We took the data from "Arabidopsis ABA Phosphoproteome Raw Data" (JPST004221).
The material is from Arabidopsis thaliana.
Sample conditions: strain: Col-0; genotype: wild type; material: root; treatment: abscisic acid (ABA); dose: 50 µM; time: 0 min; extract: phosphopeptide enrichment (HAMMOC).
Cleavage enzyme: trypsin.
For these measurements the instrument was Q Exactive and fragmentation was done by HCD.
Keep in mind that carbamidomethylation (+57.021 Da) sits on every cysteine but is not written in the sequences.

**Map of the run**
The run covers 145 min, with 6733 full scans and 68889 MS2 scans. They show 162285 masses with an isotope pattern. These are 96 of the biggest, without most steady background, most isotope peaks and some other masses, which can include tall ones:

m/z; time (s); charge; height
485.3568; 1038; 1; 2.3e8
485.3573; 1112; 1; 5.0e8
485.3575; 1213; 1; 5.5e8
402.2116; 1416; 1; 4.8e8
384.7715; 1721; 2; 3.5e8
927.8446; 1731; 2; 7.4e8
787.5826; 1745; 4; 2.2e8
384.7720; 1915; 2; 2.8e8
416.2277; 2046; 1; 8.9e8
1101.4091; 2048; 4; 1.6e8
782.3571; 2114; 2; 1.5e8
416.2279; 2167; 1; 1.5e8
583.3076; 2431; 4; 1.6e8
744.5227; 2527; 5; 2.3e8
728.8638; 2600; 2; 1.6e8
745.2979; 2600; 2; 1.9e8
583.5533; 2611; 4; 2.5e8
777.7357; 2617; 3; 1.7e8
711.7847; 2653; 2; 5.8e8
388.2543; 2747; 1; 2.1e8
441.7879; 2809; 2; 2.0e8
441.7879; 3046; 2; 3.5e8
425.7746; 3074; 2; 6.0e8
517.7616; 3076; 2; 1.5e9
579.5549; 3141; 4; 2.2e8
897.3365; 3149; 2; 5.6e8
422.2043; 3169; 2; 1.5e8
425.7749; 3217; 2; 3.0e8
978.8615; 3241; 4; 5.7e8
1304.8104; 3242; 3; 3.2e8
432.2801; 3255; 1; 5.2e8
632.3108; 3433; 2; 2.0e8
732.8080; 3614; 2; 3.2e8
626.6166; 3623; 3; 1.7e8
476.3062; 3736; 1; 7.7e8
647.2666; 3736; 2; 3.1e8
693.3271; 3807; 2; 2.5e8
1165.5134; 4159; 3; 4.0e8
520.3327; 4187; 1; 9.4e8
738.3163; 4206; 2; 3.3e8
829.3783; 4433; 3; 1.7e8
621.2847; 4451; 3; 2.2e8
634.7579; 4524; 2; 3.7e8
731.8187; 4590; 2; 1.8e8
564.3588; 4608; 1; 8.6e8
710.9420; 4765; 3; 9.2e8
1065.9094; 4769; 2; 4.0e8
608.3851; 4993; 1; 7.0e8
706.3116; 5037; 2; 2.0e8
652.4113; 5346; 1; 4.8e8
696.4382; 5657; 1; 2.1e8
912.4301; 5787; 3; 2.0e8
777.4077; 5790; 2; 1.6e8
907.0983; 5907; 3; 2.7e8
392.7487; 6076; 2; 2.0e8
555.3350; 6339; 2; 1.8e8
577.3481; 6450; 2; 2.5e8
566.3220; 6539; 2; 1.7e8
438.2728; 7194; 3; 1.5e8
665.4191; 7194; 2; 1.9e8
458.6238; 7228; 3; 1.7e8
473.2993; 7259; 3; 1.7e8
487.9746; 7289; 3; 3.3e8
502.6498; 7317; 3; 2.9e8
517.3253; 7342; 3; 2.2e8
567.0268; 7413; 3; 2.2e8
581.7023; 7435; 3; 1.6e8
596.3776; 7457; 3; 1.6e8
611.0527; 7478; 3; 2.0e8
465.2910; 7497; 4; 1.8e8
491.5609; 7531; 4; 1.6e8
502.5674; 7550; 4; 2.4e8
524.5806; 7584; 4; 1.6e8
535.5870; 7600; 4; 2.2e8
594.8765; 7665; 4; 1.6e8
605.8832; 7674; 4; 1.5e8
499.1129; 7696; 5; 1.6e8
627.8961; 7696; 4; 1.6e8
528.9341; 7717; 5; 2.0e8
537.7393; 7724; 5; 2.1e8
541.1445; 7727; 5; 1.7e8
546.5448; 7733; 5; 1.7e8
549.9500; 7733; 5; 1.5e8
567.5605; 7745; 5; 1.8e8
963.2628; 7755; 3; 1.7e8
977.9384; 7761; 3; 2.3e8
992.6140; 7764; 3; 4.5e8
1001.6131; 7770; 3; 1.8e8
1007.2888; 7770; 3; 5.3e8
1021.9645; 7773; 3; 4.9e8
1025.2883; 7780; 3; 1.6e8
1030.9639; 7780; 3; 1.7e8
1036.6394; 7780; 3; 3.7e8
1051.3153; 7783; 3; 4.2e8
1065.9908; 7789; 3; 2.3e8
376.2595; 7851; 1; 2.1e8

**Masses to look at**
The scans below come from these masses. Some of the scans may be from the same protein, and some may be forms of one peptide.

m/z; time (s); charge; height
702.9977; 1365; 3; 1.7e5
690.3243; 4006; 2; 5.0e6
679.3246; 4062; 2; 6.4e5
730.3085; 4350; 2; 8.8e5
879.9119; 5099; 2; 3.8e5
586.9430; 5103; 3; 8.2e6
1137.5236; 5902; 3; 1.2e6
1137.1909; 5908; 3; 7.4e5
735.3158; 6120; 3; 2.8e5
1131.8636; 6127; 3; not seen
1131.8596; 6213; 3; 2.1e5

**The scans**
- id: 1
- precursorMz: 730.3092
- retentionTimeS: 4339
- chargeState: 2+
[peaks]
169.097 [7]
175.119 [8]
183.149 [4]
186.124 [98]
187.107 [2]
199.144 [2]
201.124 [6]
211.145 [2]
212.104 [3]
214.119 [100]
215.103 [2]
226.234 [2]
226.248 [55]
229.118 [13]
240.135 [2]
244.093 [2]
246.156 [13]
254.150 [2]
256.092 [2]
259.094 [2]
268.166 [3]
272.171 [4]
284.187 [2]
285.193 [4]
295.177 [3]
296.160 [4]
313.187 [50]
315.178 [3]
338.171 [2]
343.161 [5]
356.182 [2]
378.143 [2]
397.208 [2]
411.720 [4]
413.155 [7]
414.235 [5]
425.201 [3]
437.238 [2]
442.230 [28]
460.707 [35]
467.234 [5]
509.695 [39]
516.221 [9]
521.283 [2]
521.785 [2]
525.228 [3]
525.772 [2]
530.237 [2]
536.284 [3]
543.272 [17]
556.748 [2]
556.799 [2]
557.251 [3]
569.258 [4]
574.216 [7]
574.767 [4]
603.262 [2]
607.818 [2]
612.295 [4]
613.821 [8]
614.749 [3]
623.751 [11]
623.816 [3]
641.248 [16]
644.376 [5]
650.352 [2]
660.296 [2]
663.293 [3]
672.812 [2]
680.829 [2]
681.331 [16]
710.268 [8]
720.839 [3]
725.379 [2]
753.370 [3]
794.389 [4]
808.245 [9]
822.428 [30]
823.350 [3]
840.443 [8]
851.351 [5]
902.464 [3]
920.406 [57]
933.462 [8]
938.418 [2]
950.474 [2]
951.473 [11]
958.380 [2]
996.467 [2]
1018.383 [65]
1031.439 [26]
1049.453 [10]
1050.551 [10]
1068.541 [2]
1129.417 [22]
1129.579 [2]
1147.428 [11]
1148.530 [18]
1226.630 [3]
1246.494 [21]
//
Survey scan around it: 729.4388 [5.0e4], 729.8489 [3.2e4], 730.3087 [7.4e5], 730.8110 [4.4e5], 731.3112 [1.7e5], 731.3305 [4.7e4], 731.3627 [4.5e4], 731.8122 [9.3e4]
Suggested sequence: NVVEPIS[Phospho]PMS[Phospho]AR - very strong
Assignments: 175.119 y1, 183.149 int. PI-CO, 186.124 a2, 199.144 int. VV, 201.124 int. VE-CO, 211.145 int. PI, 214.119 b2, 229.118 int. VE, 246.156 y2, 285.193 a3, 295.177 b3-H2O, 296.160 b3-NH3, 313.187 b3, 315.178 y3-H3PO4, 378.143 int. PIS[Phospho], 413.155 y3, 414.235 a4, 425.201 b4-NH3, 442.230 b4, 460.707 y8-H3PO4²⁺, 509.695 y8²⁺, 525.228 y9-H3PO4²⁺, 543.272 y5-H3PO4, 574.216 y9²⁺, 574.767 y10-H3PO4²⁺, 614.749 y10-H2O²⁺, 623.751 y10²⁺, 641.248 y5, 710.268 y6-H3PO4, 808.245 y6, 823.350 y7-H3PO4, 920.406 y8-H3PO4, 1018.383 y8, 1049.453 y9-H3PO4, 1129.417 y9-H2O, 1147.428 y9, 1246.494 y10

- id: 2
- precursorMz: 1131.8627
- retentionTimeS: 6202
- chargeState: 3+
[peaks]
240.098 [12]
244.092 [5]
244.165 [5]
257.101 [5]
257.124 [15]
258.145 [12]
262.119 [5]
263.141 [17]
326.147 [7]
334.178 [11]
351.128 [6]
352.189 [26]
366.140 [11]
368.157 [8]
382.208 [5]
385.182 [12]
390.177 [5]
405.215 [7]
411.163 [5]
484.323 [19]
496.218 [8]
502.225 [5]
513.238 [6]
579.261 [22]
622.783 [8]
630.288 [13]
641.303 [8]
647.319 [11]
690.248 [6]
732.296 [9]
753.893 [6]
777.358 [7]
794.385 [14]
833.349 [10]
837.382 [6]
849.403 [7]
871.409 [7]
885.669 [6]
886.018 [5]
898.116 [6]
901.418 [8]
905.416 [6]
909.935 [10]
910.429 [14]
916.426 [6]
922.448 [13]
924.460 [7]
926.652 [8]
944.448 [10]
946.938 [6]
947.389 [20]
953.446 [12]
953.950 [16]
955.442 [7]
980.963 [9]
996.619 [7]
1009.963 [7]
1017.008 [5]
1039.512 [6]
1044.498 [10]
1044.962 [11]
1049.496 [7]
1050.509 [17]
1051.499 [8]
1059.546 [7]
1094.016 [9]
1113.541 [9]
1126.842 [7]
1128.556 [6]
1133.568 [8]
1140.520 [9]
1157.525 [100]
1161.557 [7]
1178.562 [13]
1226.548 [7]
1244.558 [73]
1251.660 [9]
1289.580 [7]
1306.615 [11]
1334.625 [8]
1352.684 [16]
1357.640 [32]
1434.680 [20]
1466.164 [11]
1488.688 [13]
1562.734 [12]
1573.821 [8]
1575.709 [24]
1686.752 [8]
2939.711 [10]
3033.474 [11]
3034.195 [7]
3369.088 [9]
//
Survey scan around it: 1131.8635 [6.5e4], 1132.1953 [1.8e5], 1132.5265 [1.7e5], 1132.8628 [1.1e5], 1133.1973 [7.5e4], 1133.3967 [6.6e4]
Suggested sequence: SAVFNQFQQQQQQQQSMLSPINTSFSS[Phospho]PK - strong
Assignments: 244.165 y2, 257.124 int. QQ, 258.145 b3, 262.119 int. FN, 385.182 int. QQQ, 390.177 int. FNQ, 405.215 b4, 411.163 y3, 502.225 b5-NH3, 579.261 y10²⁺, 622.783 y11²⁺, 630.288 b6-NH3, 647.319 b6, 732.296 y6, 777.358 b7-NH3, 794.385 b7, 833.349 y7, 849.403 y8-H3PO4, 905.416 b8-NH3, 916.426 y16²⁺, 922.448 b8, 947.389 y8, 1044.498 y18²⁺, 1050.509 b9, 1059.546 y10-H3PO4, 1140.520 y10-NH3, 1157.525 y10, 1178.562 b10, 1226.548 y11-H2O, 1244.558 y11, 1289.580 b11-NH3, 1306.615 b11, 1357.640 y12, 1434.680 b12, 1488.688 y13, 1562.734 b13, 1575.709 y14, 1686.752 y15-NH3

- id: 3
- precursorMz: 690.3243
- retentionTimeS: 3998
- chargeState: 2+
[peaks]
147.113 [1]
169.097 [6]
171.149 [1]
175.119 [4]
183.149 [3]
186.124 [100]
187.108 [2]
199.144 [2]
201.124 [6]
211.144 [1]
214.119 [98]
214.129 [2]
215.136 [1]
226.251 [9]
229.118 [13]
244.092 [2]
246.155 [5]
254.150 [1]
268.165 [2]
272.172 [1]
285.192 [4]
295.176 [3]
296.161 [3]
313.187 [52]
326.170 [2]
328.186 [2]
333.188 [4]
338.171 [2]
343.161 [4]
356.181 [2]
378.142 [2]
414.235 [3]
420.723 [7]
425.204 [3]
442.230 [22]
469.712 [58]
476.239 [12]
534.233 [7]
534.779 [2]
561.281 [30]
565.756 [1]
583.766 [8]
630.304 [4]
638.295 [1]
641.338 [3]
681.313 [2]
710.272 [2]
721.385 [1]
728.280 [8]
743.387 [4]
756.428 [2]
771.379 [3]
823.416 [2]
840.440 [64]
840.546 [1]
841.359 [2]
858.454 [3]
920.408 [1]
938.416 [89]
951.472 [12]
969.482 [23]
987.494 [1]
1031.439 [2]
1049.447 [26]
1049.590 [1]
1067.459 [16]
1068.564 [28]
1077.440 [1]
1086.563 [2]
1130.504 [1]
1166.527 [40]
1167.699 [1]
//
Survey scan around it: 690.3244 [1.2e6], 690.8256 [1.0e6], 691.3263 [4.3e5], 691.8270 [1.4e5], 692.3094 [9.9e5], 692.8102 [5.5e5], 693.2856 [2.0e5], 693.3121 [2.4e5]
Compared with scan 1, the neutral mass is about 79.97 Da lighter. Shared peaks include that scan's b2, b3, b4, y1 and y2. Moved by the same mass, divided by the ion's charge: scan 1's y3 to 333.188, y5 to 561.281, y6 to 728.280, y8 to 938.416, y8²⁺ to 469.712.
Suggested sequence: NVVEPIS[Phospho]PMSAR - very strong
Assignments: 171.149 int. VV-CO, 175.119 y1, 183.149 int. PI-CO, 186.124 a2, 199.144 int. VV, 201.124 int. VE-CO, 211.144 int. PI, 214.119 b2, 229.118 int. VE, 246.155 y2, 285.192 a3, 295.176 b3-H2O, 296.161 b3-NH3, 313.187 b3, 326.170 int. VEP, 328.186 int. VVE, 333.188 y3, 378.142 int. PIS[Phospho], 414.235 a4, 420.723 y8-H3PO4²⁺, 425.204 b4-NH3, 442.230 b4, 469.712 y8²⁺, 534.233 y9²⁺, 534.779 y10-H3PO4²⁺, 561.281 y5, 583.766 y10²⁺, 630.304 y6-H3PO4, 641.338 p-H3PO4²⁺, 681.313 p-H2O²⁺, 710.272 y6-H2O, 721.385 b7-H3PO4, 728.280 y6, 743.387 y7-H3PO4, 840.440 y8-H3PO4, 841.359 y7, 920.408 y8-H2O, 938.416 y8, 969.482 y9-H3PO4, 1049.447 y9-H2O, 1067.459 y9, 1166.527 y10

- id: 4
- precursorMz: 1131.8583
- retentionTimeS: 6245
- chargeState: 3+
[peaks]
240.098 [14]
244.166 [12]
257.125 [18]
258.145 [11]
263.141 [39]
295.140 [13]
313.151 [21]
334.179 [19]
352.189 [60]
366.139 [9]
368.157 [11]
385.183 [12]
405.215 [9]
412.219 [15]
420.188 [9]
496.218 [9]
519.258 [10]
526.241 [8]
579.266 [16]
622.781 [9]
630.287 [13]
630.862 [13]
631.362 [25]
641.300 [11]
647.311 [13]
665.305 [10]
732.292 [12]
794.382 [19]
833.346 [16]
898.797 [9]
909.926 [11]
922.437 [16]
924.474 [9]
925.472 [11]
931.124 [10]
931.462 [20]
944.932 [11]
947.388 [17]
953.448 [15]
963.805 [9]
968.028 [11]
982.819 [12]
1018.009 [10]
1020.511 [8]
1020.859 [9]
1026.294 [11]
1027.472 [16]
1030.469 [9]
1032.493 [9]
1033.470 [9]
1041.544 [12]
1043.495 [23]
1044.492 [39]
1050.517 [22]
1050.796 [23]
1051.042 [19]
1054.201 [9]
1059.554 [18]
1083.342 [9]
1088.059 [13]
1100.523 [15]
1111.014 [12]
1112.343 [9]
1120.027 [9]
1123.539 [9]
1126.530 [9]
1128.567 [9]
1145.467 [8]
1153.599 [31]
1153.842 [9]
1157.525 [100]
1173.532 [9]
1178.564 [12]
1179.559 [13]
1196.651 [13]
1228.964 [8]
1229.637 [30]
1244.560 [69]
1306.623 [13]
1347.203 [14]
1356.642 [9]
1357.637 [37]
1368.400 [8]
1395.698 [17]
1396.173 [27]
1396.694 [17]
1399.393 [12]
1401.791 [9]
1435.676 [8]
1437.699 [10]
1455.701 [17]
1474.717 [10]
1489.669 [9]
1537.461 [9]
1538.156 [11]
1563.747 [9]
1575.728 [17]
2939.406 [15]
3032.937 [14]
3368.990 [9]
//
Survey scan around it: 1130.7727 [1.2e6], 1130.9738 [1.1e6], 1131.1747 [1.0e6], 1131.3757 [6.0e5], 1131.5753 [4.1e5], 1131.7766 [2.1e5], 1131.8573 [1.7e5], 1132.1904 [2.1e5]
The same precursor as scan 2. Recurring here: scan 2's y8, y10, y10²⁺, y11, y11²⁺, y12, y14 and y18²⁺.
Suggested sequence: SAVFNQFQQQQQQQQSMLSPINTSFSS[Phospho]PK - moderate; or SAVFNQFQQQQQQQQSMLSPINTSFS[Phospho]SPK - very weak; or SAVFNQFQQQQQQQQSMLSPINTS[Phospho]FSSPK - very weak
The doubt is over which residue is modified.
Assignments for the leading candidate: 244.166 y2, 258.145 b3, 385.183 int. QQQ, 405.215 b4, 412.219 int. SPIN, 519.258 b5, 579.266 y10²⁺, 622.781 y11²⁺, 630.287 b6-NH3, 647.311 b6, 732.292 y6, 794.382 b7, 833.346 y7, 922.437 b8, 931.462 y17-H3PO4²⁺, 947.388 y8, 1032.493 b9-H2O, 1033.470 b9-NH3, 1044.492 y18²⁺, 1050.517 b9, 1059.554 y10-H3PO4, 1123.539 y20-H3PO4²⁺, 1157.525 y10, 1178.564 b10, 1179.559 b10+i, 1244.560 y11, 1306.623 b11, 1357.637 y12, 1575.728 y14

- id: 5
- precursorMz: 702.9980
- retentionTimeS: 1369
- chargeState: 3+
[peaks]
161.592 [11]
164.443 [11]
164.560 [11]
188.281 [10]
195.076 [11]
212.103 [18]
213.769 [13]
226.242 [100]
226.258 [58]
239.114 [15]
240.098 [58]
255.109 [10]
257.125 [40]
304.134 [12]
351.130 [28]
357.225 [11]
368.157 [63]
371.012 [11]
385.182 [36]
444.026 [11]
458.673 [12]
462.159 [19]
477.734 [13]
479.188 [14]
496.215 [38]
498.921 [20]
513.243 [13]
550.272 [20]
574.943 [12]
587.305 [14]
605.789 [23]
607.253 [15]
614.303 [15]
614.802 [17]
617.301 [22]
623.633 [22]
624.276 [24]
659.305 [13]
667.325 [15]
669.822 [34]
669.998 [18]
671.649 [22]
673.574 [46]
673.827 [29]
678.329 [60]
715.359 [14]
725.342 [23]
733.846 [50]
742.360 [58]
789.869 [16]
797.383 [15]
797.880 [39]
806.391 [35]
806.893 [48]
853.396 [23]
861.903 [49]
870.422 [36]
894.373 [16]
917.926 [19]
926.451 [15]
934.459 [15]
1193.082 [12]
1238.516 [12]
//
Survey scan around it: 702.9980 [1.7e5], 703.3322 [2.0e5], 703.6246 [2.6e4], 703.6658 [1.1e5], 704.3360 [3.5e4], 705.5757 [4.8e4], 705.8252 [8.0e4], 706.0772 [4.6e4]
Suggested sequence: [Gln->pyro-Glu]-QQQQQQQQQQQQHQFR - very strong
Assignments: 212.103 a2, 240.098 b2, 257.125 int. QQ, 351.130 b3-NH3, 368.157 b3, 385.182 int. QQQ, 477.734 y7-NH3²⁺, 479.188 b4-NH3, 496.215 b4, 513.243 int. QQQQ, 550.272 y8²⁺, 587.305 y4, 605.789 y9-NH3²⁺, 607.253 b5-NH3, 614.303 y9²⁺, 614.802 y9²⁺+i, 624.276 b5, 669.822 y10-NH3²⁺, 678.329 y10²⁺, 715.359 y5, 733.846 y11-NH3²⁺, 742.360 y11²⁺, 797.880 y12-NH3²⁺, 806.391 y12²⁺, 806.893 y12²⁺+i, 861.903 y13-NH3²⁺, 870.422 y13²⁺, 934.459 y14²⁺

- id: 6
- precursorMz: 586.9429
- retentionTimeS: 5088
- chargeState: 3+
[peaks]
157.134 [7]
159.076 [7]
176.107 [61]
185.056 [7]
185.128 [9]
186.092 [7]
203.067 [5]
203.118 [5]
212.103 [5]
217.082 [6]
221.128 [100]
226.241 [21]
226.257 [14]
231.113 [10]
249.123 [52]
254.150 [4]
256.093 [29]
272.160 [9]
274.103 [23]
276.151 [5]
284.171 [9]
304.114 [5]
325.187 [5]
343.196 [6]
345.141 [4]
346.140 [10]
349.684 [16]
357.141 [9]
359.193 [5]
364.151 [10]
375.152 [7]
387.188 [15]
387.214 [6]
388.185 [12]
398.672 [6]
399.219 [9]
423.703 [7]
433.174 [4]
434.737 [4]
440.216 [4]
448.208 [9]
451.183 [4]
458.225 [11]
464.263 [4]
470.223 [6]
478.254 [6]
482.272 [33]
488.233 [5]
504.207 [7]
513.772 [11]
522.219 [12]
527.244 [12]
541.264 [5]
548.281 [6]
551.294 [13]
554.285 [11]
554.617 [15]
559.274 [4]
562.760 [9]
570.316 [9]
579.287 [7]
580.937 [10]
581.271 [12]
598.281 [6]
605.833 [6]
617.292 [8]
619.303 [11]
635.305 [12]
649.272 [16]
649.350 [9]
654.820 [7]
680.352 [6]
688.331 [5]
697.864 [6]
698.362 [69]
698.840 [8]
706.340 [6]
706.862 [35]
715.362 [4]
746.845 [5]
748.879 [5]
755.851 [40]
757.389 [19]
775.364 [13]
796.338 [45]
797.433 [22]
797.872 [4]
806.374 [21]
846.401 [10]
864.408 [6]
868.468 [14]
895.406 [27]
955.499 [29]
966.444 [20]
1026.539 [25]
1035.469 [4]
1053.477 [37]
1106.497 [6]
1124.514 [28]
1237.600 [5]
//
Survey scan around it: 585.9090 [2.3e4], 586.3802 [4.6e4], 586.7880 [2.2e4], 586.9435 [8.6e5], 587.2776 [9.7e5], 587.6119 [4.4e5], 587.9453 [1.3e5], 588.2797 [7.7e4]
Suggested sequence: FTDSALASAVFS[Phospho]PTHK - strong
Assignments: 157.134 int. AL-CO, 159.076 int. SA, 185.056 int. DS-H2O, 185.128 int. AL, 203.067 int. DS, 217.082 int. TD, 221.128 a2, 231.113 b2-H2O, 249.123 b2, 254.150 int. SAL-H2O, 256.093 int. DSA-H2O, 272.160 int. SAL, 274.103 int. DSA, 276.151 y5-H3PO4²⁺, 284.171 y2, 304.114 int. TDS, 343.196 int. SALA, 346.140 b3-H2O, 349.684 y6-H3PO4²⁺, 364.151 b3, 375.152 int. TDSA, 387.188 int. DSAL, 398.672 y6²⁺, 399.219 y7-H3PO4²⁺, 433.174 b4-H2O, 434.737 y8-H3PO4²⁺, 448.208 y7²⁺, 451.183 b4, 464.263 y4-H2O, 478.254 y9-H3PO4²⁺, 482.272 y4, 504.207 b5-H2O, 513.772 y10-H3PO4²⁺, 522.219 b5, 527.244 y9²⁺, 551.294 y5-H3PO4, 554.285 p-H3PO4³⁺, 554.617 p-H3PO4³⁺+i, 562.760 y10²⁺, 570.316 y11-H3PO4²⁺, 580.937 p-H2O³⁺, 581.271 p-NH3³⁺, 605.833 y12-H3PO4²⁺, 617.292 b6-H2O, 619.303 y11²⁺, 635.305 b6, 649.272 y5, 649.350 y13-H3PO4²⁺, 654.820 y12²⁺, 688.331 b7-H2O, 698.362 y6-H3PO4, 706.340 b7, 706.862 y14-H3PO4²⁺, 746.845 y14-H2O²⁺, 755.851 y14²⁺, 757.389 y15-H3PO4²⁺, 775.364 b8-H2O, 796.338 y6, 797.433 y7-H3PO4, 806.374 y15²⁺, 846.401 b9-H2O, 864.408 b9, 868.468 y8-H3PO4, 895.406 y7, 955.499 y9-H3PO4, 966.444 y8, 1026.539 y10-H3PO4, 1035.469 y9-H2O, 1053.477 y9, 1106.497 y10-H2O, 1124.514 y10, 1237.600 y11

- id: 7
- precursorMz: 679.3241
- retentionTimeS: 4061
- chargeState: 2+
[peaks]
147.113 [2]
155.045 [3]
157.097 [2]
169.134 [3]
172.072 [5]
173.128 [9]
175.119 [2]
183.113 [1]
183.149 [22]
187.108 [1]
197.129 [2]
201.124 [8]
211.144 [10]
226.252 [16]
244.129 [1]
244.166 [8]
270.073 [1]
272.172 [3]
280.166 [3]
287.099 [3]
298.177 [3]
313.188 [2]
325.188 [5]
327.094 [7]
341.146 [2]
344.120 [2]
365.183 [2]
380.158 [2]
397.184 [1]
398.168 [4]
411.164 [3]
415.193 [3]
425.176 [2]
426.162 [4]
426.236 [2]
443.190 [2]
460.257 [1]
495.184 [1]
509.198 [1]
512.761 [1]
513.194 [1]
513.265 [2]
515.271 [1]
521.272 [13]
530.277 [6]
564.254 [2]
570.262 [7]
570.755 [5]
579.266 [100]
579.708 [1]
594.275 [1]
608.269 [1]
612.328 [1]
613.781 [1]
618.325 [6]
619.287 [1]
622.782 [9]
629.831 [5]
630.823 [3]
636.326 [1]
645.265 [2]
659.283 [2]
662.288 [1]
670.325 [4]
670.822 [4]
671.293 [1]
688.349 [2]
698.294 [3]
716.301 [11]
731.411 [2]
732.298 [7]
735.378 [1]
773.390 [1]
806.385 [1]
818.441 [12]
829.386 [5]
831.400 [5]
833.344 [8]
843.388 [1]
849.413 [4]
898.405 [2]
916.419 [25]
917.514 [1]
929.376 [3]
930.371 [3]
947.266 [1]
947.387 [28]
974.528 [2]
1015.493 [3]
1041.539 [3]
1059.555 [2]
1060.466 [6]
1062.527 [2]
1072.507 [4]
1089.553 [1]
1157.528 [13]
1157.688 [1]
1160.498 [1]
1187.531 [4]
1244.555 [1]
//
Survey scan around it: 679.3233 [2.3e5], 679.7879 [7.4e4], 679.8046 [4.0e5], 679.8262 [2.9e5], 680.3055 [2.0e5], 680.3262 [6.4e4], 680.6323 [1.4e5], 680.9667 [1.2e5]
Relative to scan 2, the neutral mass is about 2035.93 Da lighter. Shared peaks include scan 2's y3, y6, y7, y8, y10, y10²⁺, y11 and y11²⁺.
Suggested sequence: LSPINTSFSS[Phospho]PK - very strong
Assignments: 147.113 y1, 173.128 a2, 183.113 b2-H2O, 183.149 int. PI-CO, 201.124 b2, 211.144 int. PI, 244.166 y2, 280.166 b3-H2O, 298.177 b3, 313.188 y3-H3PO4, 325.188 int. PIN, 411.164 y3, 426.236 int. PINT, 513.265 int. PINTS, 530.277 y10-H3PO4²⁺, 570.262 y10-H2O²⁺, 570.755 y10-NH3²⁺, 579.266 y10²⁺, 613.781 y11-H2O²⁺, 622.782 y11²⁺, 645.265 y5, 670.325 p-H2O²⁺, 670.822 p-H2O²⁺+i, 732.298 y6, 833.344 y7, 849.413 y8-H3PO4, 929.376 y8-H2O, 930.371 y8-H2O+i, 947.387 y8, 1059.555 y10-H3PO4, 1060.466 y9, 1157.528 y10, 1244.555 y11

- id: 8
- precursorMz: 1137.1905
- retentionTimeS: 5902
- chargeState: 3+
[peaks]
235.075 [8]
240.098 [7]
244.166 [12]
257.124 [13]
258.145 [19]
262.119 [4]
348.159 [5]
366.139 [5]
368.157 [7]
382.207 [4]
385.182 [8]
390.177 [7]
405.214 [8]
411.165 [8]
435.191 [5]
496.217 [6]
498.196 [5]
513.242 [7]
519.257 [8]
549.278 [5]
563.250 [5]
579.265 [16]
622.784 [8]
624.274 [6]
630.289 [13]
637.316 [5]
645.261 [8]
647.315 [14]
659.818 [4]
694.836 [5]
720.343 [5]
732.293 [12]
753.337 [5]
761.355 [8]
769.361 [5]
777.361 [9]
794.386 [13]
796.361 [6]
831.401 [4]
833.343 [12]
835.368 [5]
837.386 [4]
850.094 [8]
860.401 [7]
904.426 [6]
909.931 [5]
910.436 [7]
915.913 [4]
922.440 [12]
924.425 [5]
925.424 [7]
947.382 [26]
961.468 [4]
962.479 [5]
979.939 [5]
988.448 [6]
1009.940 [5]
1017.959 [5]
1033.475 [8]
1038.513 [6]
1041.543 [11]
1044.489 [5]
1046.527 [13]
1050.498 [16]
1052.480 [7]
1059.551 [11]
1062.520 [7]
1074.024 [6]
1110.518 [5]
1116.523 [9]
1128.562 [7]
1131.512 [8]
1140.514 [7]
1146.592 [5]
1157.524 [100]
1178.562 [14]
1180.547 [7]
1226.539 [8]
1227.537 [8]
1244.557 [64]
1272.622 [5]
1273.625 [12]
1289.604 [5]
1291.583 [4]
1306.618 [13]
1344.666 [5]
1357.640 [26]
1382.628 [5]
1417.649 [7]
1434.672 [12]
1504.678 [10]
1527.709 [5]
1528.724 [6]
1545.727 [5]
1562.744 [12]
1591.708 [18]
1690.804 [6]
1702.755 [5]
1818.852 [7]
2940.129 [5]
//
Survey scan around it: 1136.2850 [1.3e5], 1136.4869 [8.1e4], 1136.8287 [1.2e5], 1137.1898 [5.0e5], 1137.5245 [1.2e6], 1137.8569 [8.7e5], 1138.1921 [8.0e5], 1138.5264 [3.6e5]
Compared with scan 2, the neutral mass is about 15.98 Da heavier. Shared peaks include scan 2's y6, y7, y8, y10, y10²⁺, y11, y11²⁺ and y12. Moved by the same mass, divided by the ion's charge: that scan's y13 to 1504.678, y14 to 1591.708, y16²⁺ to 924.425, y18²⁺ to 1052.480.
Suggested sequence: SAVFNQFQQQQQQQQSM[Oxidation]LSPINTSFSS[Phospho]PK - very strong
Assignments: 235.075 int. SM[Oxidation], 244.166 y2, 257.124 int. QQ, 258.145 b3, 262.119 int. FN, 348.159 int. SM[Oxidation]L, 385.182 int. QQQ, 390.177 int. FNQ, 405.214 b4, 411.165 y3, 435.191 int. SM[Oxidation]LS, 498.196 y4, 513.242 int. QQQQ, 519.257 b5, 579.265 y10²⁺, 622.784 y11²⁺, 630.289 b6-NH3, 645.261 y5, 647.315 b6, 732.293 y6, 777.361 b7-NH3, 794.386 b7, 796.361 y14²⁺, 833.343 y7, 904.426 b8-H2O, 915.913 y16-NH3²⁺, 922.440 b8, 924.425 y16²⁺, 947.382 y8, 979.939 y17-NH3²⁺, 988.448 y17²⁺, 1033.475 b9-NH3, 1050.498 b9, 1052.480 y18²⁺, 1059.551 y10-H3PO4, 1131.512 p-NH3³⁺, 1140.514 y10-NH3, 1146.592 y11-H3PO4, 1157.524 y10, 1178.562 b10, 1180.547 y20²⁺, 1226.539 y11-H2O, 1227.537 y11-NH3, 1244.557 y11, 1289.604 b11-NH3, 1306.618 b11, 1357.640 y12, 1417.649 b12-NH3, 1434.672 b12, 1504.678 y13, 1527.709 y26-H3PO4²⁺, 1545.727 b13-NH3, 1562.744 b13, 1591.708 y14, 1690.804 b14, 1702.755 y15-NH3, 1818.852 b15

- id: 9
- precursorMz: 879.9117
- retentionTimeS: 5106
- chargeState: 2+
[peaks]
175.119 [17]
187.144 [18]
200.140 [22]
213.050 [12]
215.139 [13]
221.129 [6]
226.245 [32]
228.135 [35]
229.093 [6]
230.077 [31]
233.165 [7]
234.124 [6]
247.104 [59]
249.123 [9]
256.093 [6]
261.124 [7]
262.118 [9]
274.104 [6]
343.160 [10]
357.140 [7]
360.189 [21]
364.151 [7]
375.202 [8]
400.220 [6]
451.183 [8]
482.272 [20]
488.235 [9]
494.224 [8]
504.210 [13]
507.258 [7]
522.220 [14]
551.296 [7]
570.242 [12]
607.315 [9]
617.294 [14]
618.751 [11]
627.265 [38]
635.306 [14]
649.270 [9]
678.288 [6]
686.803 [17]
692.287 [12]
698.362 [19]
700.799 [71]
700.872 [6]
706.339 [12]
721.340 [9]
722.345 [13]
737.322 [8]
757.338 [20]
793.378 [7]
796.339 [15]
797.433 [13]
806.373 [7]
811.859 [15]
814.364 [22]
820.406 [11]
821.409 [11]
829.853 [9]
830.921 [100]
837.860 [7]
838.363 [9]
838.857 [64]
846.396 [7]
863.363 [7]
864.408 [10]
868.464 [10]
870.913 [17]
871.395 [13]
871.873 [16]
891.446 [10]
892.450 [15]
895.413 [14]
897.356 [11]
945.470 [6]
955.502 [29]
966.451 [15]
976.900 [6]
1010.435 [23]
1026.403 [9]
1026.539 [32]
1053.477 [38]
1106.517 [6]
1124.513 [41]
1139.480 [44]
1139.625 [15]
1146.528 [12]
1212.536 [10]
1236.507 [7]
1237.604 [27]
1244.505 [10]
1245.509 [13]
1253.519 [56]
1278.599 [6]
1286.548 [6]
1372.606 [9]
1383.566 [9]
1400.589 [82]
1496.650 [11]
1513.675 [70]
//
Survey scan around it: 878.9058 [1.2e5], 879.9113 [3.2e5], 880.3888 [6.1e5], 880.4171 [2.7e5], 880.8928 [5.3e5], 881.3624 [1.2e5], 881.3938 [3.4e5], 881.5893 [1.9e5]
The same neutral mass as scan 6, in a different charge state and at about the same time. Shared peaks include that scan's y5, y6, y7, y8, y9, y10, y11 and y15²⁺.
Suggested sequence: FTDSALASAVFS[Phospho]PTHK - strong
Assignments: 221.129 a2, 249.123 b2, 256.093 int. DSA-H2O, 274.104 int. DSA, 364.151 b3, 451.183 b4, 482.272 y4, 494.224 a5, 504.210 b5-H2O, 522.220 b5, 551.296 y5-H3PO4, 617.294 b6-H2O, 635.306 b6, 649.270 y5, 698.362 y6-H3PO4, 706.339 b7, 793.378 b8, 796.339 y6, 797.433 y7-H3PO4, 806.373 y15²⁺, 830.921 p-H3PO4²⁺, 846.396 b9-H2O, 864.408 b9, 868.464 y8-H3PO4, 871.395 p-NH3²⁺, 895.413 y7, 945.470 b10-H2O, 955.502 y9-H3PO4, 966.451 y8, 1026.539 y10-H3PO4, 1053.477 y9, 1124.513 y10, 1139.625 y11-H3PO4, 1237.604 y11
Probably co-isolated: NLDQEHCLENFLNN, charge 2, m/z 880.39; its peaks: 228.135 b2, 247.104 y2, 343.160 b3, 360.189 y3, 507.258 y4, 737.322 b6, 897.356 b7, 1010.435 b8, 1139.480 b9, 1253.519 b10, 1400.589 b11, 1513.675 b12

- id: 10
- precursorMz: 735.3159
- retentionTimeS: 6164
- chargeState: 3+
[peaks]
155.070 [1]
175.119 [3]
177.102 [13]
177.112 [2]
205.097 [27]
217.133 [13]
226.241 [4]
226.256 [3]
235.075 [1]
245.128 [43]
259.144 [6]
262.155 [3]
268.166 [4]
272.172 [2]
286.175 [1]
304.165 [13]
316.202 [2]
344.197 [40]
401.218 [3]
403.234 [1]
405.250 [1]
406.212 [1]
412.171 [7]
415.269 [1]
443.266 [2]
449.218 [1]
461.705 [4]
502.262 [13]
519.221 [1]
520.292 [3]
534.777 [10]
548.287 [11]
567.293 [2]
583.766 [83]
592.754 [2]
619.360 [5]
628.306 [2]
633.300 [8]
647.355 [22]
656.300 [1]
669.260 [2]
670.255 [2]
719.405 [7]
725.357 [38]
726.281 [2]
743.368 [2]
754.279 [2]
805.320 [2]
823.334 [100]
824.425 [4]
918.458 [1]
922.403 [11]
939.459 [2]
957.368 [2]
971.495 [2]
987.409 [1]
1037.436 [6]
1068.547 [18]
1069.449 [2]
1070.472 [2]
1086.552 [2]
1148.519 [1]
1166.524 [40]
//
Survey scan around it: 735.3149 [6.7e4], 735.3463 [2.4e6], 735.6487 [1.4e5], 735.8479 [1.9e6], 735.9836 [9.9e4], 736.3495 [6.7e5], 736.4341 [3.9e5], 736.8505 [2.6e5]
Suggested sequence: SM[Oxidation]PPSNLEDLFSAEGSSS[Phospho]PR - weak; or SM[Oxidation]PPSNLEDLFSAEGSS[Phospho]SPR - very weak; or SM[Oxidation]PPSNLEDLFSAEGS[Phospho]SSPR - very weak
The doubt is over which residue is modified.
Assignments for the leading candidate: 175.119 y1, 235.075 b2, 272.172 y2, 670.255 y6, 957.368 y9, 987.409 b9

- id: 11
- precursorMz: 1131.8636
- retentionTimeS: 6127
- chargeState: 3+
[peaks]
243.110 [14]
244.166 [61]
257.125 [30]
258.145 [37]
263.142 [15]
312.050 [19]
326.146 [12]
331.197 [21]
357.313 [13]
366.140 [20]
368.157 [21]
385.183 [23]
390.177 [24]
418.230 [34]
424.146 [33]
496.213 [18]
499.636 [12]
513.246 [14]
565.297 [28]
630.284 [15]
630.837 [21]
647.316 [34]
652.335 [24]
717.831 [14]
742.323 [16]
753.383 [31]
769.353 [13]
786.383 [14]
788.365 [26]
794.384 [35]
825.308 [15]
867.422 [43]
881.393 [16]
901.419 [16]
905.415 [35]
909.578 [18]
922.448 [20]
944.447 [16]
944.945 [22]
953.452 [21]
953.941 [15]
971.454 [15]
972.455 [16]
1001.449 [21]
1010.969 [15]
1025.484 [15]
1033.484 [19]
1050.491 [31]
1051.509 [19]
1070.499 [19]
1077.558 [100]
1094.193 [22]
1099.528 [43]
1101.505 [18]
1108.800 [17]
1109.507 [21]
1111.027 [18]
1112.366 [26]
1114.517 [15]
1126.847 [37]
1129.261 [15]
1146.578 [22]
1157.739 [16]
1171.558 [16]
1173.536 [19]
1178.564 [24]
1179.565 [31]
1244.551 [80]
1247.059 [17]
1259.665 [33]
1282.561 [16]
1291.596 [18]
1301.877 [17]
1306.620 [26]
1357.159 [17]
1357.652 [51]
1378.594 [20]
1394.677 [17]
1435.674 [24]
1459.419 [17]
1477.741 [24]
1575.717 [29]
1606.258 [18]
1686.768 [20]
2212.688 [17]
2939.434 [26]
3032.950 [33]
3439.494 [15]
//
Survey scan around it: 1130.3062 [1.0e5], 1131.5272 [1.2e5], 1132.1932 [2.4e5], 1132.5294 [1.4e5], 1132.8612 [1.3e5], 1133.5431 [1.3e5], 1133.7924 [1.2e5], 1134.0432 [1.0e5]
The same precursor as scan 2. A modification may sit on another residue here, which would move the fragments between the two sites. The peaks in common include scan 2's b8, b9, b10, b11, y2, y11, y12 and y14.
Suggested sequence: SAVFNQFQQQQQQQQSMLS[Phospho]PINTSFSSPK - very strong
Assignments: 243.110 int. NQ, 244.166 y2, 257.125 int. QQ, 258.145 b3, 331.197 y3, 385.183 int. QQQ, 390.177 int. FNQ, 418.230 y4, 513.246 int. QQQQ, 565.297 y5, 630.284 b6-NH3, 647.316 b6, 652.335 y6, 753.383 y7, 788.365 y14²⁺, 794.384 b7, 867.422 y8, 905.415 b8-NH3, 922.448 b8, 971.454 y17-H2O²⁺, 1033.484 b9-NH3, 1050.491 b9, 1077.558 y10, 1146.578 y11-H3PO4, 1178.564 b10, 1179.565 b10+i, 1244.551 y11, 1259.665 y12-H3PO4, 1291.596 y22-H2O²⁺, 1306.620 b11, 1357.652 y12, 1477.741 y14-H3PO4, 1575.717 y14, 1686.768 y15-NH3

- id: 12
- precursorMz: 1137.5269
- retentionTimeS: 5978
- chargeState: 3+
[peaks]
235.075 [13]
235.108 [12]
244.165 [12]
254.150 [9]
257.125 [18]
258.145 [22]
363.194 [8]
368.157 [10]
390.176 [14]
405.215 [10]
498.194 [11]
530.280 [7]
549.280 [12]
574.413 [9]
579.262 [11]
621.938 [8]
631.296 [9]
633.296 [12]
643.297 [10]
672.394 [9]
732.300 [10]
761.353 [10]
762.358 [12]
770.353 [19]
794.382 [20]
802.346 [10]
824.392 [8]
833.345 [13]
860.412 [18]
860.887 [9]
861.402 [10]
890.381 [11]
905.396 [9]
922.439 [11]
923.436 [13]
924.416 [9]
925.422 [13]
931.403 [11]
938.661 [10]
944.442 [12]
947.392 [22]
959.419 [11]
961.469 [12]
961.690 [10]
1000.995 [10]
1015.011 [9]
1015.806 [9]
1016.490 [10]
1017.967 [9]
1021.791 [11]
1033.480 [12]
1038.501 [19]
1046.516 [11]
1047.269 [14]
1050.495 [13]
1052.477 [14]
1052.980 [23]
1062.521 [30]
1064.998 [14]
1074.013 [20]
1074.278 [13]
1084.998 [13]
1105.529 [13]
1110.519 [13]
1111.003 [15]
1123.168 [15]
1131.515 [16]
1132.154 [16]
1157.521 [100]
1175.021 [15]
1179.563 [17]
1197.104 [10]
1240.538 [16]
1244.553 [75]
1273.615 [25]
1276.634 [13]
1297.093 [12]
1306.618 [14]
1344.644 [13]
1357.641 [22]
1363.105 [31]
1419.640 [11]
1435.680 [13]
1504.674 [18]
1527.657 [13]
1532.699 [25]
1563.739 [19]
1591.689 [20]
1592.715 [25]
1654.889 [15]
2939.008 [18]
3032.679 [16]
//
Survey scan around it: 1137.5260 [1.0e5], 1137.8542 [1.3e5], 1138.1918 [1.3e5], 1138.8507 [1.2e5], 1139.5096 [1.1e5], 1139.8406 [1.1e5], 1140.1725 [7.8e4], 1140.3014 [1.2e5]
Suggested sequence: SAVFNQFQQQQQQQQSM[Oxidation]LSPINTSFSS[Phospho]PK isolated at M+1 - moderate; or SAVFNQFQQQQQQQQSM[Oxidation]LSPINTSFS[Phospho]SPK isolated at M+1 - very weak
The doubt is over which residue is modified.
Assignments for the leading candidate: 244.165 y2, 258.145 b3, 390.176 int. FNQ, 405.215 b4, 498.194 y4, 530.280 y10-H3PO4²⁺, 579.262 y10²⁺, 732.300 y6, 794.382 b7, 833.345 y7, 922.439 b8, 923.436 b8+i, 924.416 y16²⁺, 947.392 y8, 1033.480 b9-NH3, 1050.495 b9, 1052.477 y18²⁺, 1052.980 y18²⁺+i, 1131.515 p-NH3³⁺, 1157.521 y10, 1244.553 y11, 1306.618 b11, 1357.641 y12, 1504.674 y13, 1591.689 y14

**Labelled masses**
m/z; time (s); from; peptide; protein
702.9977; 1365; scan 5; [Gln->pyro-Glu]-QQQQQQQQQQQQHQFR; At2g41900
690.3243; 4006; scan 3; NVVEPIS[Phospho]PMSAR; At2g41900
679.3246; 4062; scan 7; LSPINTSFSS[Phospho]PK; At2g41900
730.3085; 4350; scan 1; NVVEPIS[Phospho]PMS[Phospho]AR; At2g41900
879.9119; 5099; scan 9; FTDSALASAVFS[Phospho]PTHK; At2g41900
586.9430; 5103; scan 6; FTDSALASAVFS[Phospho]PTHK; At2g41900
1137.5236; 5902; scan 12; SAVFNQFQQQQQQQQSM[Oxidation]LSPINTSFSS[Phospho]PK isolated at M+1 (site uncertain); At2g41900
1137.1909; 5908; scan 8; SAVFNQFQQQQQQQQSM[Oxidation]LSPINTSFSS[Phospho]PK; At2g41900
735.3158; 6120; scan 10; SM[Oxidation]PPSNLEDLFSAEGSSS[Phospho]PR (site uncertain); At2g41900
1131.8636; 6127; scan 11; SAVFNQFQQQQQQQQSMLS[Phospho]PINTSFSSPK; At2g41900
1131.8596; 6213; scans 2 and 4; SAVFNQFQQQQQQQQSMLSPINTSFSS[Phospho]PK; At2g41900

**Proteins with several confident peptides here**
- Scans 1, 2, 3, 4, 5, 6, 7, 8, 9, 10, 11 and 12: 6 peptides of Zinc finger CCCH domain-containing protein 30 (At2g41900, P93755). These scans cover residues 479-543, 560-571 and 581-596 of its 716 residues.